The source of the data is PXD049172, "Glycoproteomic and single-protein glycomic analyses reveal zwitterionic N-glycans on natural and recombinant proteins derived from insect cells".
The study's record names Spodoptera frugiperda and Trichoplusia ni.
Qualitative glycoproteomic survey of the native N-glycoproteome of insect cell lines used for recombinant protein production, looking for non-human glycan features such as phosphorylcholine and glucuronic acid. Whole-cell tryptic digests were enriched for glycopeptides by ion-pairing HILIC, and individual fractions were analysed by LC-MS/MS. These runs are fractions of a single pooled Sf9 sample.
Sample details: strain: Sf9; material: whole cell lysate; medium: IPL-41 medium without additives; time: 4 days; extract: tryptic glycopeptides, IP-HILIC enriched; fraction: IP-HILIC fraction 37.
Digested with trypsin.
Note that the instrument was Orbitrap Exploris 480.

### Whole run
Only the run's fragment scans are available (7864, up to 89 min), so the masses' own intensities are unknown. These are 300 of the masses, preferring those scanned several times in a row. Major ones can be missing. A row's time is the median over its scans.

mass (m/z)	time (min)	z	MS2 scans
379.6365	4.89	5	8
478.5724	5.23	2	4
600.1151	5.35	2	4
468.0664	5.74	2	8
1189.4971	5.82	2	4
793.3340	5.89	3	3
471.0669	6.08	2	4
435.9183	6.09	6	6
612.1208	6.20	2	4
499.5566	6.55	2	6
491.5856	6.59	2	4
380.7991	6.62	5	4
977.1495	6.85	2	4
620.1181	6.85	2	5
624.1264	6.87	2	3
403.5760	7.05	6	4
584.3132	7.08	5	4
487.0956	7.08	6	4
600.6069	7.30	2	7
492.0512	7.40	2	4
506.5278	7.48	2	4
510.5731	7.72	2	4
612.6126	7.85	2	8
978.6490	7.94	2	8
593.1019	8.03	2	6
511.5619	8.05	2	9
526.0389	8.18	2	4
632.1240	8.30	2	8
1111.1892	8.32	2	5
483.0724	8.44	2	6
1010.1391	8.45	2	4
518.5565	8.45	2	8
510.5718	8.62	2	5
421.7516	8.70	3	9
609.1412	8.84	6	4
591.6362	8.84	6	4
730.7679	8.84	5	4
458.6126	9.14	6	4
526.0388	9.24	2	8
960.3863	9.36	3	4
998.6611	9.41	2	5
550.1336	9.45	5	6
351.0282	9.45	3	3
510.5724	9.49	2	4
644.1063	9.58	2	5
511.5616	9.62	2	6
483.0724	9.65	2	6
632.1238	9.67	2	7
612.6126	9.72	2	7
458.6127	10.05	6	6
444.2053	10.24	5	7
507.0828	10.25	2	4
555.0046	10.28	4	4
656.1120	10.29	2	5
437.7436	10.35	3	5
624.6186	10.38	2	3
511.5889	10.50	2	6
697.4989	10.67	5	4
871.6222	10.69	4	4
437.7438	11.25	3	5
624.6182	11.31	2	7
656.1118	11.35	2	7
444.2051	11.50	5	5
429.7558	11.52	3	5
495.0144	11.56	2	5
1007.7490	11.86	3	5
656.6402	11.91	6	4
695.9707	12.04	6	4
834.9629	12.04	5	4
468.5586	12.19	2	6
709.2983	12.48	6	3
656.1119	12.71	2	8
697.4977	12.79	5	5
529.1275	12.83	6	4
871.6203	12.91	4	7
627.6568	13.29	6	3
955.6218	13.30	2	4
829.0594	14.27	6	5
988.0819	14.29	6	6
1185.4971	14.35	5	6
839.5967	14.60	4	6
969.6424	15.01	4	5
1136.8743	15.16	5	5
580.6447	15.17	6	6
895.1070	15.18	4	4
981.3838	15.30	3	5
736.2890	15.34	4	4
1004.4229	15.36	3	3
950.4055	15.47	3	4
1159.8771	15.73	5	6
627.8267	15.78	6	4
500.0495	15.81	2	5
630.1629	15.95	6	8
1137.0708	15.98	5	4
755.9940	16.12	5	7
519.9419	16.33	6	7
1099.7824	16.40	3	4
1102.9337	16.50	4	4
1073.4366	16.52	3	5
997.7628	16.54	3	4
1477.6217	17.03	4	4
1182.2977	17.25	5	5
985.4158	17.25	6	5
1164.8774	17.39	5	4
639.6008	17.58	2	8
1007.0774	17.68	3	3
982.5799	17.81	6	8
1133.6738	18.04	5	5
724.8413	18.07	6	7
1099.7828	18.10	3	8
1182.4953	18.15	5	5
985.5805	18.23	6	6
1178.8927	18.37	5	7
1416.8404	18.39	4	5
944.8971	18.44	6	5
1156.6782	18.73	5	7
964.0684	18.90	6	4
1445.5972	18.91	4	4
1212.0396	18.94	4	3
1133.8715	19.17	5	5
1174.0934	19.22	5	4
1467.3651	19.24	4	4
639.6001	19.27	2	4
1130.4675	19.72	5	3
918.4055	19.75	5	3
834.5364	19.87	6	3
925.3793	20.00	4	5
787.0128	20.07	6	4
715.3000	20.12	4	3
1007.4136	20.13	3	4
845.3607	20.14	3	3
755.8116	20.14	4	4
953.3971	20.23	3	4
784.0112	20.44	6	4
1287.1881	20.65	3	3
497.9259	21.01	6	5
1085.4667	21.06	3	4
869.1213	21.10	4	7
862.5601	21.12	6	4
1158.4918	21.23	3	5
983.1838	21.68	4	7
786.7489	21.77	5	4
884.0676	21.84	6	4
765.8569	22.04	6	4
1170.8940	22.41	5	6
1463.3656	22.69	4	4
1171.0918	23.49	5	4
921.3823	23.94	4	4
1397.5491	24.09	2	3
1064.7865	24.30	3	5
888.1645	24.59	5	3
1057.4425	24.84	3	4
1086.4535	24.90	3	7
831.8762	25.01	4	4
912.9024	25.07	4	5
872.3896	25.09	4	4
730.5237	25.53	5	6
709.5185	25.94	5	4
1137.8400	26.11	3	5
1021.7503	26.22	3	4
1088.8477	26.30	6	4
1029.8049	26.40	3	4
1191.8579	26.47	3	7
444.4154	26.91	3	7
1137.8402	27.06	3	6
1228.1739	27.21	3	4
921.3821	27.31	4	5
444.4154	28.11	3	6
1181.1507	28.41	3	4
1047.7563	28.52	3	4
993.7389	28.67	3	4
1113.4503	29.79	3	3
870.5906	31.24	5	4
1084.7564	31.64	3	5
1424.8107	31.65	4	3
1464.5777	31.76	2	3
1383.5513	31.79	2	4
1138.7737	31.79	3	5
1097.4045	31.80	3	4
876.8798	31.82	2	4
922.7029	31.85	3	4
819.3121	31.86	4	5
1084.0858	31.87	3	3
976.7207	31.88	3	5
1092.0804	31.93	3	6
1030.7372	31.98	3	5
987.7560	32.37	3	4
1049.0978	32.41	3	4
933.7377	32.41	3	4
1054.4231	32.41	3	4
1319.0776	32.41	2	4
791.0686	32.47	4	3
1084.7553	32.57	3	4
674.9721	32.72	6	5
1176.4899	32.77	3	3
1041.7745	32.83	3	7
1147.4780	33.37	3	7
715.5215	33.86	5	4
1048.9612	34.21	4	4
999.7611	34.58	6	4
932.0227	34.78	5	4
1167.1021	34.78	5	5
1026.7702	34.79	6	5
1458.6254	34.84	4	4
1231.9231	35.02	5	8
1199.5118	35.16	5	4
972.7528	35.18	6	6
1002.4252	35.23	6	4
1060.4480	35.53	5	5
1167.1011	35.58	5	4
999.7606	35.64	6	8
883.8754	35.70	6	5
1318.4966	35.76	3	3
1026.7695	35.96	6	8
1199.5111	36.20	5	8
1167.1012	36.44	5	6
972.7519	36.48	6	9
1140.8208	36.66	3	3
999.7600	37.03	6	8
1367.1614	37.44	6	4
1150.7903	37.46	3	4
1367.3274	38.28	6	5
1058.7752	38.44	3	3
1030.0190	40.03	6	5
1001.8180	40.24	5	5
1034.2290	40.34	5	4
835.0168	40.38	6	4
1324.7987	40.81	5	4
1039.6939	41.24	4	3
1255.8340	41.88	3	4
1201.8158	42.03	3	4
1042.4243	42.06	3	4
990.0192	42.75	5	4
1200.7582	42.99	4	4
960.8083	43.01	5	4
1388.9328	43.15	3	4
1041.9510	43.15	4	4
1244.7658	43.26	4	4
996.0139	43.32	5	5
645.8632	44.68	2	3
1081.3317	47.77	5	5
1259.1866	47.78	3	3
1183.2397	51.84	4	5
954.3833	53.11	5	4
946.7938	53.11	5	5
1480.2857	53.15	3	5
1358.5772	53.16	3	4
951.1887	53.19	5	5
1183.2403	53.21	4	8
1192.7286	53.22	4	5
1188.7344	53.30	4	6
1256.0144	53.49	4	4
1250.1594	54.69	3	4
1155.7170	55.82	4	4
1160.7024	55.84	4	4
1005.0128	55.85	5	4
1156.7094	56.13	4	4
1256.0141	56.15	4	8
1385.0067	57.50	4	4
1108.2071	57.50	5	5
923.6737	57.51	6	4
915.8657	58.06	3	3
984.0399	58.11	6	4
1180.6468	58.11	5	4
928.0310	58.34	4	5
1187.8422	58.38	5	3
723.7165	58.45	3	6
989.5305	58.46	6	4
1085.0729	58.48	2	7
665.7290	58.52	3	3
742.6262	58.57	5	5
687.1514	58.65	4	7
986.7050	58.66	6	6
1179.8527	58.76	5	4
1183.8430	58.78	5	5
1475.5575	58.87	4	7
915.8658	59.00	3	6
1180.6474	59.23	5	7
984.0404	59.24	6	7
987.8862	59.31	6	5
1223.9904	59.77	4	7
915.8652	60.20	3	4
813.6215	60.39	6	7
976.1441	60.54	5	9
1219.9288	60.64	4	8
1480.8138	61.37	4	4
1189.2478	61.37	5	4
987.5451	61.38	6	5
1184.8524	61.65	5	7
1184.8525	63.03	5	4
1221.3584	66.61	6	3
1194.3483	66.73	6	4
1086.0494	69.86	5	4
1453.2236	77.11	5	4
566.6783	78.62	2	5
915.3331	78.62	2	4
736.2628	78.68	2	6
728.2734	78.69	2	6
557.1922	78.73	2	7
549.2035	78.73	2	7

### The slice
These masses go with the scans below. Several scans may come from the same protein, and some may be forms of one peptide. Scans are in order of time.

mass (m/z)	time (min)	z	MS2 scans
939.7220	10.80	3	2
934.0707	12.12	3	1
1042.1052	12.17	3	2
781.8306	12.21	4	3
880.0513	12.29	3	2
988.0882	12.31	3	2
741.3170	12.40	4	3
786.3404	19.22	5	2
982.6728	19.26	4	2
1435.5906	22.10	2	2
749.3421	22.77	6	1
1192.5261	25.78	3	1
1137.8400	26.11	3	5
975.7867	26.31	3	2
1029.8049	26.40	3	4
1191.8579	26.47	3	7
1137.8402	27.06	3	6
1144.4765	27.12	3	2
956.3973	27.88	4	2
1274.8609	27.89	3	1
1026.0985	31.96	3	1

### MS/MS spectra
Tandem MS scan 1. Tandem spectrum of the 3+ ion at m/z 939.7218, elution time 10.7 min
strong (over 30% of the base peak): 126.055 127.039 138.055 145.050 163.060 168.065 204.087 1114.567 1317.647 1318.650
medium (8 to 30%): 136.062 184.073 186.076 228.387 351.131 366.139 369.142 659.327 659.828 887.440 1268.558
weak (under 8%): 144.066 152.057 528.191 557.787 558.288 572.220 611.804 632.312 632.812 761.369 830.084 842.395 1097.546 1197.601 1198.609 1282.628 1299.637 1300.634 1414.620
Top candidate: unknown

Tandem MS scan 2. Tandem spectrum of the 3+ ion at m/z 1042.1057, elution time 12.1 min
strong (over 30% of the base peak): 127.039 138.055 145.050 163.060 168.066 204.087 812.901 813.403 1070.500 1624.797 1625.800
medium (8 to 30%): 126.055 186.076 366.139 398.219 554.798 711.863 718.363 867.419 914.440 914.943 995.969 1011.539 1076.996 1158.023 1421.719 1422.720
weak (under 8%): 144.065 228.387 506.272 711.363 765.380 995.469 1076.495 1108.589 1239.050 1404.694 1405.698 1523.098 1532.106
Top candidate: unknown

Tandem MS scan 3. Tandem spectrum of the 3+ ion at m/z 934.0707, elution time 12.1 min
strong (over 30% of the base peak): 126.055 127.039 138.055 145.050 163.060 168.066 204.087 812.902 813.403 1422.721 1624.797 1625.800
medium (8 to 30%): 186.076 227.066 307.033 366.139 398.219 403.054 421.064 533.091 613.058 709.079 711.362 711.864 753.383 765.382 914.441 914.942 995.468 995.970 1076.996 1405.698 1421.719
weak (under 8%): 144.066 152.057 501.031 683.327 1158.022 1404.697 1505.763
Top candidate: unassigned

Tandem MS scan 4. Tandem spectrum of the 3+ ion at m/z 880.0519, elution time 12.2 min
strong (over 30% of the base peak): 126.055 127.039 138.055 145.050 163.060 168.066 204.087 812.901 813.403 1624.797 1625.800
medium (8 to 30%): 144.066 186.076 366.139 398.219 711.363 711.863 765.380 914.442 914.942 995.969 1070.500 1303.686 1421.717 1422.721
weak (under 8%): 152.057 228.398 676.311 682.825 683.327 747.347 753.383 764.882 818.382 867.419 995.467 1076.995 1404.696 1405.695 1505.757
Top candidate: LFHYDAAKN[Glycan:HexNAc2Hex5]QSK
Assignment confidence: high
Labelled peaks: 138.055 oxonium HexNAc fragment, 144.066 oxonium HexNAc fragment, 168.066 oxonium HexNAc-2H2O, 186.076 oxonium HexNAc-H2O, 204.087 oxonium HexNAc, 366.139 oxonium HexHexNAc, 398.219 b3, 676.311 b5, 711.363 Y0^2+, 711.863 Y0^2+ isotope, 747.347 b6, 812.901 Y1^2+, 813.403 Y1^2+ isotope, 818.382 b7, 914.442 Y2^2+, 995.467 Y3^2+, 1421.717 Y0, 1422.721 Y0 isotope, 1624.797 Y1, 1625.800 Y1 isotope

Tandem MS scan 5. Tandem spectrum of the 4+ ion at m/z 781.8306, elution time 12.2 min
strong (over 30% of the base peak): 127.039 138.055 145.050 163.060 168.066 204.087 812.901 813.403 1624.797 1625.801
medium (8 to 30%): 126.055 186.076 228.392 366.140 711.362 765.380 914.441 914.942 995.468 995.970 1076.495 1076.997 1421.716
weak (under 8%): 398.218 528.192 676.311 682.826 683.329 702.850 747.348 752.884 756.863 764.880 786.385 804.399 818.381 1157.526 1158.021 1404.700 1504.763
Top candidate: LFHYDAAKN[Glycan:HexNAc2Hex8]QSK
Assignment confidence: high
Labelled peaks: 138.055 oxonium HexNAc fragment, 168.066 oxonium HexNAc-2H2O, 186.076 oxonium HexNAc-H2O, 204.087 oxonium HexNAc, 366.140 oxonium HexHexNAc, 398.218 b3, 528.192 oxonium Hex2HexNAc, 676.311 b5, 711.362 Y0^2+, 747.348 b6, 812.901 Y1^2+, 813.403 Y1^2+ isotope, 818.381 b7, 914.441 Y2^2+, 914.942 Y2^2+ isotope, 995.468 Y3^2+, 995.970 Y3^2+ isotope, 1076.495 Y4^2+, 1076.997 Y4^2+ isotope, 1157.526 Y5^2+, 1158.021 Y5^2+ isotope, 1421.716 Y0, 1624.797 Y1, 1625.801 Y1 isotope

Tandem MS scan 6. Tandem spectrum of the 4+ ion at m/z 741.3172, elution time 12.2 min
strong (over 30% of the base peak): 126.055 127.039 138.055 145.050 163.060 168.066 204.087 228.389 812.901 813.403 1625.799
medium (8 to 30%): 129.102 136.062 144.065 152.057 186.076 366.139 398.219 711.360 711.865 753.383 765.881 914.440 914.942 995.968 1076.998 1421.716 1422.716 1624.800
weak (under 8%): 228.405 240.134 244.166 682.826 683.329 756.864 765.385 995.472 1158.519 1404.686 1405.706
Top candidate: no peptide assigned

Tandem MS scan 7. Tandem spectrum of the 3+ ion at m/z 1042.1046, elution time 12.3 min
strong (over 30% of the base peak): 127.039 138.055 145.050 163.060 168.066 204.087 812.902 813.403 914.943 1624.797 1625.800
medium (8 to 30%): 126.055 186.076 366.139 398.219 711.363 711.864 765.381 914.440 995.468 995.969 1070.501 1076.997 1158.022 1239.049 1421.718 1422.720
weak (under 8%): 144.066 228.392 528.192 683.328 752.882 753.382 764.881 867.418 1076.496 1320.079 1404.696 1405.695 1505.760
Top candidate: unidentified

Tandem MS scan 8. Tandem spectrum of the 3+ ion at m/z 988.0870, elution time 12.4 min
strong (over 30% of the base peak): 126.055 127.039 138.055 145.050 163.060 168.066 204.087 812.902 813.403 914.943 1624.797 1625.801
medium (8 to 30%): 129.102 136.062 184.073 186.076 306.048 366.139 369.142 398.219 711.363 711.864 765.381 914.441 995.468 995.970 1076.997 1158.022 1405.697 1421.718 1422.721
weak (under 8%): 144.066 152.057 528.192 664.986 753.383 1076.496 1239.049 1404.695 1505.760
Top candidate: unknown

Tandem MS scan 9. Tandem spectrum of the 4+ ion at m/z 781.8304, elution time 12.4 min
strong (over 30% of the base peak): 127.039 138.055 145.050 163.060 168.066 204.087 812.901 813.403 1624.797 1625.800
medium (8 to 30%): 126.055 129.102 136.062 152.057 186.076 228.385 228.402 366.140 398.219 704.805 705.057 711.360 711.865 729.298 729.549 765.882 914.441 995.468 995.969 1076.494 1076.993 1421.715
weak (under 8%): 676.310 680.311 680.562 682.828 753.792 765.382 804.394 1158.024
Top candidate: no confident match

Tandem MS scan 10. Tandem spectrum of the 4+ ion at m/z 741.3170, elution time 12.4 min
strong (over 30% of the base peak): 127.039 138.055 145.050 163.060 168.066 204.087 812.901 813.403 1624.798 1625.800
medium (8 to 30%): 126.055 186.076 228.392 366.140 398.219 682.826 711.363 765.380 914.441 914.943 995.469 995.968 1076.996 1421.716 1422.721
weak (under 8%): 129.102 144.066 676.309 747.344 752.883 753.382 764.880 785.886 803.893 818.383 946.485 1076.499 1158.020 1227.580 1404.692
Top candidate: LFHYDAAKN[Glycan:HexNAc2Hex7]QSK
Assignment confidence: high
Labelled peaks: 129.102 y1-H2O, 138.055 oxonium HexNAc fragment, 144.066 oxonium HexNAc fragment, 168.066 oxonium HexNAc-2H2O, 186.076 oxonium HexNAc-H2O, 204.087 oxonium HexNAc, 366.140 oxonium HexHexNAc, 398.219 b3, 676.309 b5, 711.363 Y0^2+, 747.344 b6, 812.901 Y1^2+, 813.403 Y1^2+ isotope, 818.383 b7, 914.441 Y2^2+, 914.943 Y2^2+ isotope, 946.485 b8, 995.469 Y3^2+, 995.968 Y3^2+ isotope, 1076.499 Y4^2+, 1076.996 Y4^2+ isotope, 1421.716 Y0, 1422.721 Y0 isotope, 1624.798 Y1, 1625.800 Y1 isotope

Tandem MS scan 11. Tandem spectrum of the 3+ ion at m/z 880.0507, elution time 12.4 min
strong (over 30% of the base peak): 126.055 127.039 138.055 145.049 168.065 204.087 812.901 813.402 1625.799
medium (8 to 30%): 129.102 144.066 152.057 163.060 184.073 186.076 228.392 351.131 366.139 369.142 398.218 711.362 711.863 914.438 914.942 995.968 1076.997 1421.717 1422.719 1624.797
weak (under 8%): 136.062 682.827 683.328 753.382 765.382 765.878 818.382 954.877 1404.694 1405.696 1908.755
Top candidate: no reliable match

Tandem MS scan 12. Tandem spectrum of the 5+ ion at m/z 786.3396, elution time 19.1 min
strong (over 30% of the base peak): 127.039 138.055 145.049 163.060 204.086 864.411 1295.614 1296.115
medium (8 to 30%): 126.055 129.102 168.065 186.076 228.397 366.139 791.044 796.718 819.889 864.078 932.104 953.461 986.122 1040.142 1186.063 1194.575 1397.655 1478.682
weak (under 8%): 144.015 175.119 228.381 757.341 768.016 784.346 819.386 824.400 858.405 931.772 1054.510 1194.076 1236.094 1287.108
Top candidate: LNSERPQWHN[Glycan:HexNAc2Hex7]ATPVTC[Carbamidomethyl]SPHR
Assignment confidence: high
Labelled peaks: 138.055 oxonium HexNAc fragment, 168.065 oxonium HexNAc-2H2O, 175.119 y1, 186.076 oxonium HexNAc-H2O, 204.086 oxonium HexNAc, 366.139 oxonium HexHexNAc, 757.341 y6, 864.078 Y1^3+, 931.772 Y2^3+, 953.461 y8, 1054.510 y9, 1194.076 Y0^2+, 1194.575 Y0^2+ isotope, 1295.614 Y1^2+, 1296.115 Y1^2+ isotope

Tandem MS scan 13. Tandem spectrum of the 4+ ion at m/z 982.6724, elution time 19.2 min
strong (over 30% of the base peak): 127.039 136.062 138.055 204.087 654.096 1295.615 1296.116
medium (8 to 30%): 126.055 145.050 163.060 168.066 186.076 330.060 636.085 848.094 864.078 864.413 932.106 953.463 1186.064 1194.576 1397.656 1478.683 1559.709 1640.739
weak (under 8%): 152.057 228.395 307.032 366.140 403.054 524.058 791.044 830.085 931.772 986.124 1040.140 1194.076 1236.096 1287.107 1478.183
Top candidate: no confident match

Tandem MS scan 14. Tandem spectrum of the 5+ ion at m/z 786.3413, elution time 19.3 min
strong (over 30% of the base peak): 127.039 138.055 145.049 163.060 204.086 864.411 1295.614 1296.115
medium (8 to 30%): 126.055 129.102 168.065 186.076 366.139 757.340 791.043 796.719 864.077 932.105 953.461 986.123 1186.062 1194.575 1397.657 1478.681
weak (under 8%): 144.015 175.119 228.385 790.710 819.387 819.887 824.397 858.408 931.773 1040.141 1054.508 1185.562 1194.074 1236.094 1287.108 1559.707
Top candidate: LNSERPQWHN[Glycan:HexNAc2Hex7]ATPVTC[Carbamidomethyl]SPHR
Assignment confidence: high
Labelled peaks: 138.055 oxonium HexNAc fragment, 168.065 oxonium HexNAc-2H2O, 175.119 y1, 186.076 oxonium HexNAc-H2O, 204.086 oxonium HexNAc, 366.139 oxonium HexHexNAc, 757.340 y6, 864.077 Y1^3+, 931.773 Y2^3+, 932.105 Y2^3+ isotope, 953.461 y8, 1054.508 y9, 1194.074 Y0^2+, 1295.614 Y1^2+, 1296.115 Y1^2+ isotope

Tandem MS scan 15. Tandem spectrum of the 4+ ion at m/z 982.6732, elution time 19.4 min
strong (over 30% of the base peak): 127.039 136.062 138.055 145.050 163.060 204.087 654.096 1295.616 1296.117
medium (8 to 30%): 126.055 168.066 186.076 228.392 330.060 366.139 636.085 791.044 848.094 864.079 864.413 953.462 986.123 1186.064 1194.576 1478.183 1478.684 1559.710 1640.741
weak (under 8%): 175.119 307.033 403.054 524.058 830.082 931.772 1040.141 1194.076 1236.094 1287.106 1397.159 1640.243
Top candidate: no reliable match

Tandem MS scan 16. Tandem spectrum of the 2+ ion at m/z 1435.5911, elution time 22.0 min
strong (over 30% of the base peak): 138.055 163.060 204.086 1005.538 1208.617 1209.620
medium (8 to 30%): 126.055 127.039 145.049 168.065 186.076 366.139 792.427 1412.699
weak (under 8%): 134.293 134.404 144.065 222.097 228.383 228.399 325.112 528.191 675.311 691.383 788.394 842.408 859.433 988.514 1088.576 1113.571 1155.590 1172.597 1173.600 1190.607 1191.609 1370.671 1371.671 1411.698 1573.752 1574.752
Top candidate: N[Glycan:HexNAc2Hex9]VTSC[Carbamidomethyl]ILAK
Assignment confidence: high
Labelled peaks: 138.055 oxonium HexNAc fragment, 144.065 oxonium HexNAc fragment, 168.065 oxonium HexNAc-2H2O, 186.076 oxonium HexNAc-H2O, 204.086 oxonium HexNAc, 366.139 oxonium HexHexNAc, 528.191 oxonium Hex2HexNAc, 675.311 b6, 691.383 y6, 788.394 b7, 792.427 y7, 842.408 b8-NH3, 859.433 b8, 1005.538 Y0, 1208.617 Y1, 1209.620 Y1 isotope, 1411.698 Y2, 1412.699 Y2 isotope, 1573.752 Y3, 1574.752 Y3 isotope

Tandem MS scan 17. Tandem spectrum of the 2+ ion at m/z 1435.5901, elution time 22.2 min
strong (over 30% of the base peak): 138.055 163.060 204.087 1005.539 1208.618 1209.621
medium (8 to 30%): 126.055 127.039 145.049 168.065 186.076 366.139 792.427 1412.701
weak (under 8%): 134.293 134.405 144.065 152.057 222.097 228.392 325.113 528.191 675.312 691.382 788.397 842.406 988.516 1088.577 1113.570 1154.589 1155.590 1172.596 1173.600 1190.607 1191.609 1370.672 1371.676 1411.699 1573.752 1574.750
Top candidate: N[Glycan:HexNAc2Hex9]VTSC[Carbamidomethyl]ILAK
Assignment confidence: high
Labelled peaks: 138.055 oxonium HexNAc fragment, 144.065 oxonium HexNAc fragment, 168.065 oxonium HexNAc-2H2O, 186.076 oxonium HexNAc-H2O, 204.087 oxonium HexNAc, 366.139 oxonium HexHexNAc, 528.191 oxonium Hex2HexNAc, 675.312 b6, 691.382 y6, 788.397 b7, 792.427 y7, 842.406 b8-NH3, 1005.539 Y0, 1208.618 Y1, 1209.621 Y1 isotope, 1411.699 Y2, 1412.701 Y2 isotope, 1573.752 Y3, 1574.750 Y3 isotope

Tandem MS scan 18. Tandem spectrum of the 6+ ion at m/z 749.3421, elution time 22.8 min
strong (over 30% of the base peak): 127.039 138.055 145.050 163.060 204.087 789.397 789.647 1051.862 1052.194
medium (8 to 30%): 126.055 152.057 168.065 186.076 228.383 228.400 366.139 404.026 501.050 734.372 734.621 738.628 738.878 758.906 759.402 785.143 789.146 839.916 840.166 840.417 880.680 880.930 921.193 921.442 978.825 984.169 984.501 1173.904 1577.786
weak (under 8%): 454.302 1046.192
Top candidate: none found

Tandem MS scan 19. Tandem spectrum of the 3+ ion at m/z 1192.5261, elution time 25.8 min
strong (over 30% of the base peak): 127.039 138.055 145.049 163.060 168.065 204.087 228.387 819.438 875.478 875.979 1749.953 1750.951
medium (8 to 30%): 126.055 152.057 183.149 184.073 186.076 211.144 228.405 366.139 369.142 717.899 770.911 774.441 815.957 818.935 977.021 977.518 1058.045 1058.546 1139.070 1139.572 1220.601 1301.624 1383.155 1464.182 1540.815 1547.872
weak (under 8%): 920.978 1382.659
Top candidate: no confident match

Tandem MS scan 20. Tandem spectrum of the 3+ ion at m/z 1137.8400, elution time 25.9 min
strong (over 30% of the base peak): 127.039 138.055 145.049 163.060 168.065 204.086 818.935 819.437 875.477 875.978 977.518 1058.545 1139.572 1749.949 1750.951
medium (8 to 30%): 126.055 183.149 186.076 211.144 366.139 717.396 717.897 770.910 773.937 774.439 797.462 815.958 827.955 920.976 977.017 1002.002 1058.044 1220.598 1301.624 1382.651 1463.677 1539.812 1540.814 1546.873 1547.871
Top candidate: IPPQTN[Glycan:HexNAc2Hex9]VSHVVTVR
Assignment confidence: high
Labelled peaks: 138.055 oxonium HexNAc fragment, 168.065 oxonium HexNAc-2H2O, 183.149 a2, 186.076 oxonium HexNAc-H2O, 204.086 oxonium HexNAc, 211.144 b2, 366.139 oxonium HexHexNAc, 717.396 y13^2+, 717.897 y13^2+ isotope, 773.937 Y0^2+, 774.439 Y0^2+ isotope, 797.462 y7, 819.437 b8-H2O, 875.477 Y1^2+, 875.978 Y1^2+ isotope, 977.017 Y2^2+, 977.518 Y2^2+ isotope, 1058.044 Y3^2+, 1058.545 Y3^2+ isotope, 1546.873 Y0, 1547.871 Y0 isotope, 1749.949 Y1, 1750.951 Y1 isotope

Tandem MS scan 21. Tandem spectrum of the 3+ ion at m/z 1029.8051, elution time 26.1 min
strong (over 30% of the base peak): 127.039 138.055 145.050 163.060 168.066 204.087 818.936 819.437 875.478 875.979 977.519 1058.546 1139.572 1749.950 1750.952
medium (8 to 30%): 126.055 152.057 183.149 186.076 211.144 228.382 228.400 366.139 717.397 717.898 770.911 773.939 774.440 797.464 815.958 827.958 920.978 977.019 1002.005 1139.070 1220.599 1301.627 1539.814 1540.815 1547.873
Top candidate: IPPQTN[Glycan:HexNAc2Hex7]VSHVVTVR
Assignment confidence: high
Labelled peaks: 138.055 oxonium HexNAc fragment, 168.066 oxonium HexNAc-2H2O, 183.149 a2, 186.076 oxonium HexNAc-H2O, 204.087 oxonium HexNAc, 211.144 b2, 366.139 oxonium HexHexNAc, 717.397 y13^2+, 717.898 y13^2+ isotope, 773.939 Y0^2+, 774.440 Y0^2+ isotope, 797.464 y7, 819.437 b8-H2O, 875.478 Y1^2+, 875.979 Y1^2+ isotope, 977.019 Y2^2+, 1139.070 Y4^2+, 1749.950 Y1, 1750.952 Y1 isotope

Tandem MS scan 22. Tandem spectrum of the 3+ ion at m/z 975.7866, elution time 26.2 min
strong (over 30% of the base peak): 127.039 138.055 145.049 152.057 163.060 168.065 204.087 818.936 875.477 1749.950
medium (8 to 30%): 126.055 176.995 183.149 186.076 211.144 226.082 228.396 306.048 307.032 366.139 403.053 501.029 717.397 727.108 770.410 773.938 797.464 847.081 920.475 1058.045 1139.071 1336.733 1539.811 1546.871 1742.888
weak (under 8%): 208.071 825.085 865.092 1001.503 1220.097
Top candidate: IPPQTN[Glycan:HexNAc2Hex6]VSHVVTVR
Assignment confidence: high
Labelled peaks: 138.055 oxonium HexNAc fragment, 168.065 oxonium HexNAc-2H2O, 183.149 a2, 186.076 oxonium HexNAc-H2O, 204.087 oxonium HexNAc, 211.144 b2, 366.139 oxonium HexHexNAc, 717.397 y13^2+, 773.938 Y0^2+, 797.464 y7, 875.477 Y1^2+, 1058.045 Y3^2+, 1139.071 Y4^2+, 1220.097 Y5^2+, 1336.733 y12, 1546.871 Y0, 1749.950 Y1

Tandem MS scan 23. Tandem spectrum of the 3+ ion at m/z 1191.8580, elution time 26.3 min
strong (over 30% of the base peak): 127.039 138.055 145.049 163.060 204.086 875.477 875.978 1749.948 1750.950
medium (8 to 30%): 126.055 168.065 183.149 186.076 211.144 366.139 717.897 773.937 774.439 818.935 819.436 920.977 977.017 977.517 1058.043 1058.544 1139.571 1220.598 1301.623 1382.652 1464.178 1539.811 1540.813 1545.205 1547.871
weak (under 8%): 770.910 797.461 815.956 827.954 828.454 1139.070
Top candidate: unidentified

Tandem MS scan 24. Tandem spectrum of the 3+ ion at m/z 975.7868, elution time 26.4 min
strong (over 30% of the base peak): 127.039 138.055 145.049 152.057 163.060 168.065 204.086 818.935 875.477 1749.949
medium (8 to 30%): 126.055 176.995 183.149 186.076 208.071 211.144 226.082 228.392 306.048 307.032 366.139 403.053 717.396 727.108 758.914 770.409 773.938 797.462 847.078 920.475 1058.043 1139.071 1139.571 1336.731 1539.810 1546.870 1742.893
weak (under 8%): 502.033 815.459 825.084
Top candidate: IPPQTN[Glycan:HexNAc2Hex6]VSHVVTVR
Assignment confidence: high
Labelled peaks: 138.055 oxonium HexNAc fragment, 168.065 oxonium HexNAc-2H2O, 183.149 a2, 186.076 oxonium HexNAc-H2O, 204.086 oxonium HexNAc, 211.144 b2, 366.139 oxonium HexHexNAc, 717.396 y13^2+, 773.938 Y0^2+, 797.462 y7, 875.477 Y1^2+, 1058.043 Y3^2+, 1139.071 Y4^2+, 1139.571 Y4^2+ isotope, 1336.731 y12, 1546.870 Y0, 1749.949 Y1

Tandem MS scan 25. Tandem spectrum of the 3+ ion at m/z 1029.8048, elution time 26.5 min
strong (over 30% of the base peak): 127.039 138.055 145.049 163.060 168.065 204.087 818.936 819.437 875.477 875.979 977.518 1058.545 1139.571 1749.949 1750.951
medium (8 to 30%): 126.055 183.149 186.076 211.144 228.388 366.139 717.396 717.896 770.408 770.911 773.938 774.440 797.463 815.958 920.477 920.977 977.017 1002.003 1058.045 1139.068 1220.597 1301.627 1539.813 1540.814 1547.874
Top candidate: IPPQTN[Glycan:HexNAc2Hex7]VSHVVTVR
Assignment confidence: high
Labelled peaks: 138.055 oxonium HexNAc fragment, 168.065 oxonium HexNAc-2H2O, 183.149 a2, 186.076 oxonium HexNAc-H2O, 204.087 oxonium HexNAc, 211.144 b2, 366.139 oxonium HexHexNAc, 717.396 y13^2+, 717.896 y13^2+ isotope, 773.938 Y0^2+, 774.440 Y0^2+ isotope, 797.463 y7, 819.437 b8-H2O, 875.477 Y1^2+, 875.979 Y1^2+ isotope, 977.017 Y2^2+, 1058.045 Y3^2+, 1139.068 Y4^2+, 1749.949 Y1, 1750.951 Y1 isotope

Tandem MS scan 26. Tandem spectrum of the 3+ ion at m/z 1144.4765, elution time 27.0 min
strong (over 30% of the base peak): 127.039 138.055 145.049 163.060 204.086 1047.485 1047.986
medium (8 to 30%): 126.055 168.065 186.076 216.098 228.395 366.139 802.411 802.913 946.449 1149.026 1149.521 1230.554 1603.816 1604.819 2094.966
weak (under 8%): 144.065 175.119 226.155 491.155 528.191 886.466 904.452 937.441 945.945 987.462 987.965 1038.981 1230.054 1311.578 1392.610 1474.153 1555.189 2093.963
Top candidate: SQC[Carbamidomethyl]DPKDDVLTN[Glycan:HexNAc2Hex7]ETLR
Assignment confidence: high
Labelled peaks: 138.055 oxonium HexNAc fragment, 144.065 oxonium HexNAc fragment, 168.065 oxonium HexNAc-2H2O, 175.119 y1, 186.076 oxonium HexNAc-H2O, 204.086 oxonium HexNAc, 216.098 b2, 226.155 int PK, 366.139 oxonium HexHexNAc, 491.155 b4, 528.191 oxonium Hex2HexNAc, 945.945 Y0^2+, 946.449 Y0^2+ isotope, 1047.485 Y1^2+, 1047.986 Y1^2+ isotope, 1149.026 Y2^2+, 1149.521 Y2^2+ isotope, 1230.054 Y3^2+, 1230.554 Y3^2+ isotope, 2093.963 Y1, 2094.966 Y1 isotope

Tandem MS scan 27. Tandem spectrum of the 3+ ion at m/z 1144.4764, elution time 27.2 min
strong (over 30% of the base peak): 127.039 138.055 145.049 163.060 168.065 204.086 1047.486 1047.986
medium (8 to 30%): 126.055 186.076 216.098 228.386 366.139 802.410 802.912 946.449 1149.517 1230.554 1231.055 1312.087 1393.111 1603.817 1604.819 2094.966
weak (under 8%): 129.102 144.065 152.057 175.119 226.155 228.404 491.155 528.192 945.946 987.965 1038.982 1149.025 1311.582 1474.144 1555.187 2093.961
Top candidate: SQC[Carbamidomethyl]DPKDDVLTN[Glycan:HexNAc2Hex7]ETLR
Assignment confidence: high
Labelled peaks: 138.055 oxonium HexNAc fragment, 144.065 oxonium HexNAc fragment, 168.065 oxonium HexNAc-2H2O, 175.119 y1, 186.076 oxonium HexNAc-H2O, 204.086 oxonium HexNAc, 216.098 b2, 226.155 int PK, 366.139 oxonium HexHexNAc, 491.155 b4, 528.192 oxonium Hex2HexNAc, 945.946 Y0^2+, 946.449 Y0^2+ isotope, 1047.486 Y1^2+, 1149.025 Y2^2+, 1149.517 Y2^2+ isotope, 2093.961 Y1

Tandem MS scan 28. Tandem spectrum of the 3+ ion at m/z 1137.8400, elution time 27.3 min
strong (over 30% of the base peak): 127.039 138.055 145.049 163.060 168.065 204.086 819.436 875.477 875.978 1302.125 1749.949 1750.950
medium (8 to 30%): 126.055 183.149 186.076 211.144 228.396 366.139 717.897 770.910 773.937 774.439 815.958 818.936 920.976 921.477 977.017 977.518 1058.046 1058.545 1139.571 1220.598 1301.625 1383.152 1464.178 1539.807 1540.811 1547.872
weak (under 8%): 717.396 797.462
Top candidate: IPPQTN[Glycan:HexNAc2Hex9]VSHVVTVR
Assignment confidence: high
Labelled peaks: 138.055 oxonium HexNAc fragment, 168.065 oxonium HexNAc-2H2O, 183.149 a2, 186.076 oxonium HexNAc-H2O, 204.086 oxonium HexNAc, 211.144 b2, 366.139 oxonium HexHexNAc, 717.396 y13^2+, 717.897 y13^2+ isotope, 773.937 Y0^2+, 774.439 Y0^2+ isotope, 797.462 y7, 819.436 b8-H2O, 875.477 Y1^2+, 977.017 Y2^2+, 1058.046 Y3^2+, 1749.949 Y1

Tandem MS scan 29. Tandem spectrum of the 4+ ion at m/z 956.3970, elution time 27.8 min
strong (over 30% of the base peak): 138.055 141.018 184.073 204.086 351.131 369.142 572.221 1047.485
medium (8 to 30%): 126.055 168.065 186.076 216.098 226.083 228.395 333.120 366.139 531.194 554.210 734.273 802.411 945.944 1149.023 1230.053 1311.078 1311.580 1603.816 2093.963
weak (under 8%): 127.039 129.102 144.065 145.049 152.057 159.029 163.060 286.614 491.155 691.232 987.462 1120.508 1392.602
Top candidate: not identified

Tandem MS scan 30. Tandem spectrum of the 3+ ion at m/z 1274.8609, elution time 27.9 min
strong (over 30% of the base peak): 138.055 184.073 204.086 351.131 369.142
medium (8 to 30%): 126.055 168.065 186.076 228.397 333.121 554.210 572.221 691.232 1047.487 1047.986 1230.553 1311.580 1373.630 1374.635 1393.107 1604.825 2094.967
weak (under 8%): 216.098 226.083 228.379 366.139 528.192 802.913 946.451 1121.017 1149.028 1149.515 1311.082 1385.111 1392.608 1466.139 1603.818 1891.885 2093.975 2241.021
Top candidate: no peptide assigned

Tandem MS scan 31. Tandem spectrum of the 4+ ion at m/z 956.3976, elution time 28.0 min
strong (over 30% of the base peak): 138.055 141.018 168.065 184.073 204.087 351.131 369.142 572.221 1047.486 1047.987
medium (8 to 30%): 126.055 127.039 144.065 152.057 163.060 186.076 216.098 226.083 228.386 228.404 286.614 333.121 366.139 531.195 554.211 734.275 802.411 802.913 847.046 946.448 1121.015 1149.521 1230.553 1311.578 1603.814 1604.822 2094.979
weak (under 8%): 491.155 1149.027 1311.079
Top candidate: no confident match

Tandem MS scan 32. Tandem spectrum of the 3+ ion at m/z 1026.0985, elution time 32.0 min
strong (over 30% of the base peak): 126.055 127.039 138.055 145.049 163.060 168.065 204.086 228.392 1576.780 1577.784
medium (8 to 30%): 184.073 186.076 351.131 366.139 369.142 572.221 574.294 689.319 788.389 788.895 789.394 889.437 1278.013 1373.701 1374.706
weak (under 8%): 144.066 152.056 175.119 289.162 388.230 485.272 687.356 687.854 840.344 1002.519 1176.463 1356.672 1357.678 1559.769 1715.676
Top candidate: TGVN[Glycan:HexNAc2Hex8]ITVDADNVR
Assignment confidence: high
Labelled peaks: 138.055 oxonium HexNAc fragment, 144.066 oxonium HexNAc fragment, 168.065 oxonium HexNAc-2H2O, 175.119 y1, 186.076 oxonium HexNAc-H2O, 204.086 oxonium HexNAc, 366.139 oxonium HexHexNAc, 388.230 y3, 485.272 b5, 574.294 y5, 687.356 Y0^2+, 687.854 Y0^2+ isotope, 689.319 y6, 788.389 y7, 788.895 Y1^2+, 889.437 y8, 1002.519 y9, 1373.701 Y0, 1374.706 Y0 isotope, 1576.780 Y1, 1577.784 Y1 isotope

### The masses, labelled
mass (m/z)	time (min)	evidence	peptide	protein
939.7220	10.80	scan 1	unknown	-
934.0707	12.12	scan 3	unknown	-
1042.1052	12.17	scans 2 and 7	unknown	-
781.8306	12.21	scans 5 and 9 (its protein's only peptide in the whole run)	LFHYDAAKN[Glycan:HexNAc2Hex8]QSK	SFRICE_000186 (A0A2H1W1R2) (rests on one peptide)
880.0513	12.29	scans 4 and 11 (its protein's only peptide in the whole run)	LFHYDAAKN[Glycan:HexNAc2Hex5]QSK	SFRICE_000186 (A0A2H1W1R2) (rests on one peptide)
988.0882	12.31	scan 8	unknown	-
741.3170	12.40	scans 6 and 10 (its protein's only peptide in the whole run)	LFHYDAAKN[Glycan:HexNAc2Hex7]QSK	SFRICE_000186 (A0A2H1W1R2) (rests on one peptide)
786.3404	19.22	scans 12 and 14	LNSERPQWHN[Glycan:HexNAc2Hex7]ATPVTC[Carbamidomethyl]SPHR	Attractin-like protein 1 isoform X1 (A0A9R0EYI5)
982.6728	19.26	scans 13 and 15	unknown	-
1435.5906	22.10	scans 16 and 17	N[Glycan:HexNAc2Hex9]VTSC[Carbamidomethyl]ILAK	Uncharacterized protein LOC118263291 (A0A9R0EFQ6)
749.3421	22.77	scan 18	unknown	-
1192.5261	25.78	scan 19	unknown	-
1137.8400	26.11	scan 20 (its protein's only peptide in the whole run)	IPPQTN[Glycan:HexNAc2Hex9]VSHVVTVR	Translocon-associated protein subunit beta (A0A2H1VMR9) (rests on one peptide)
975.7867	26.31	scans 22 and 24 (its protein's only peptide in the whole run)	IPPQTN[Glycan:HexNAc2Hex6]VSHVVTVR	Translocon-associated protein subunit beta (A0A2H1VMR9) (rests on one peptide)
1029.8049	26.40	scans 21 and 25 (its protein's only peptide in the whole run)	IPPQTN[Glycan:HexNAc2Hex7]VSHVVTVR	Translocon-associated protein subunit beta (A0A2H1VMR9) (rests on one peptide)
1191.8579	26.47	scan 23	unknown	-
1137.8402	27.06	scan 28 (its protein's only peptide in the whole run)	IPPQTN[Glycan:HexNAc2Hex9]VSHVVTVR	Translocon-associated protein subunit beta (A0A2H1VMR9) (rests on one peptide)
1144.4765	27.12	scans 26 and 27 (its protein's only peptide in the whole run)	SQC[Carbamidomethyl]DPKDDVLTN[Glycan:HexNAc2Hex7]ETLR	SFRICE_011106 (A0A2H1WY07) (rests on one peptide)
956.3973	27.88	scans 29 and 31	unknown	-
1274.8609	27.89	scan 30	unknown	-
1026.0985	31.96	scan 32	TGVN[Glycan:HexNAc2Hex8]ITVDADNVR	Uncharacterized protein LOC118263291 (A0A9R0EFQ6)

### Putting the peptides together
- Scans 16, 17 and 32: 2 peptides of Uncharacterized protein LOC118263291 (LOC118263291, A0A9R0EFQ6). These scans cover residues 165-177 and 181-189 of its 258 residues.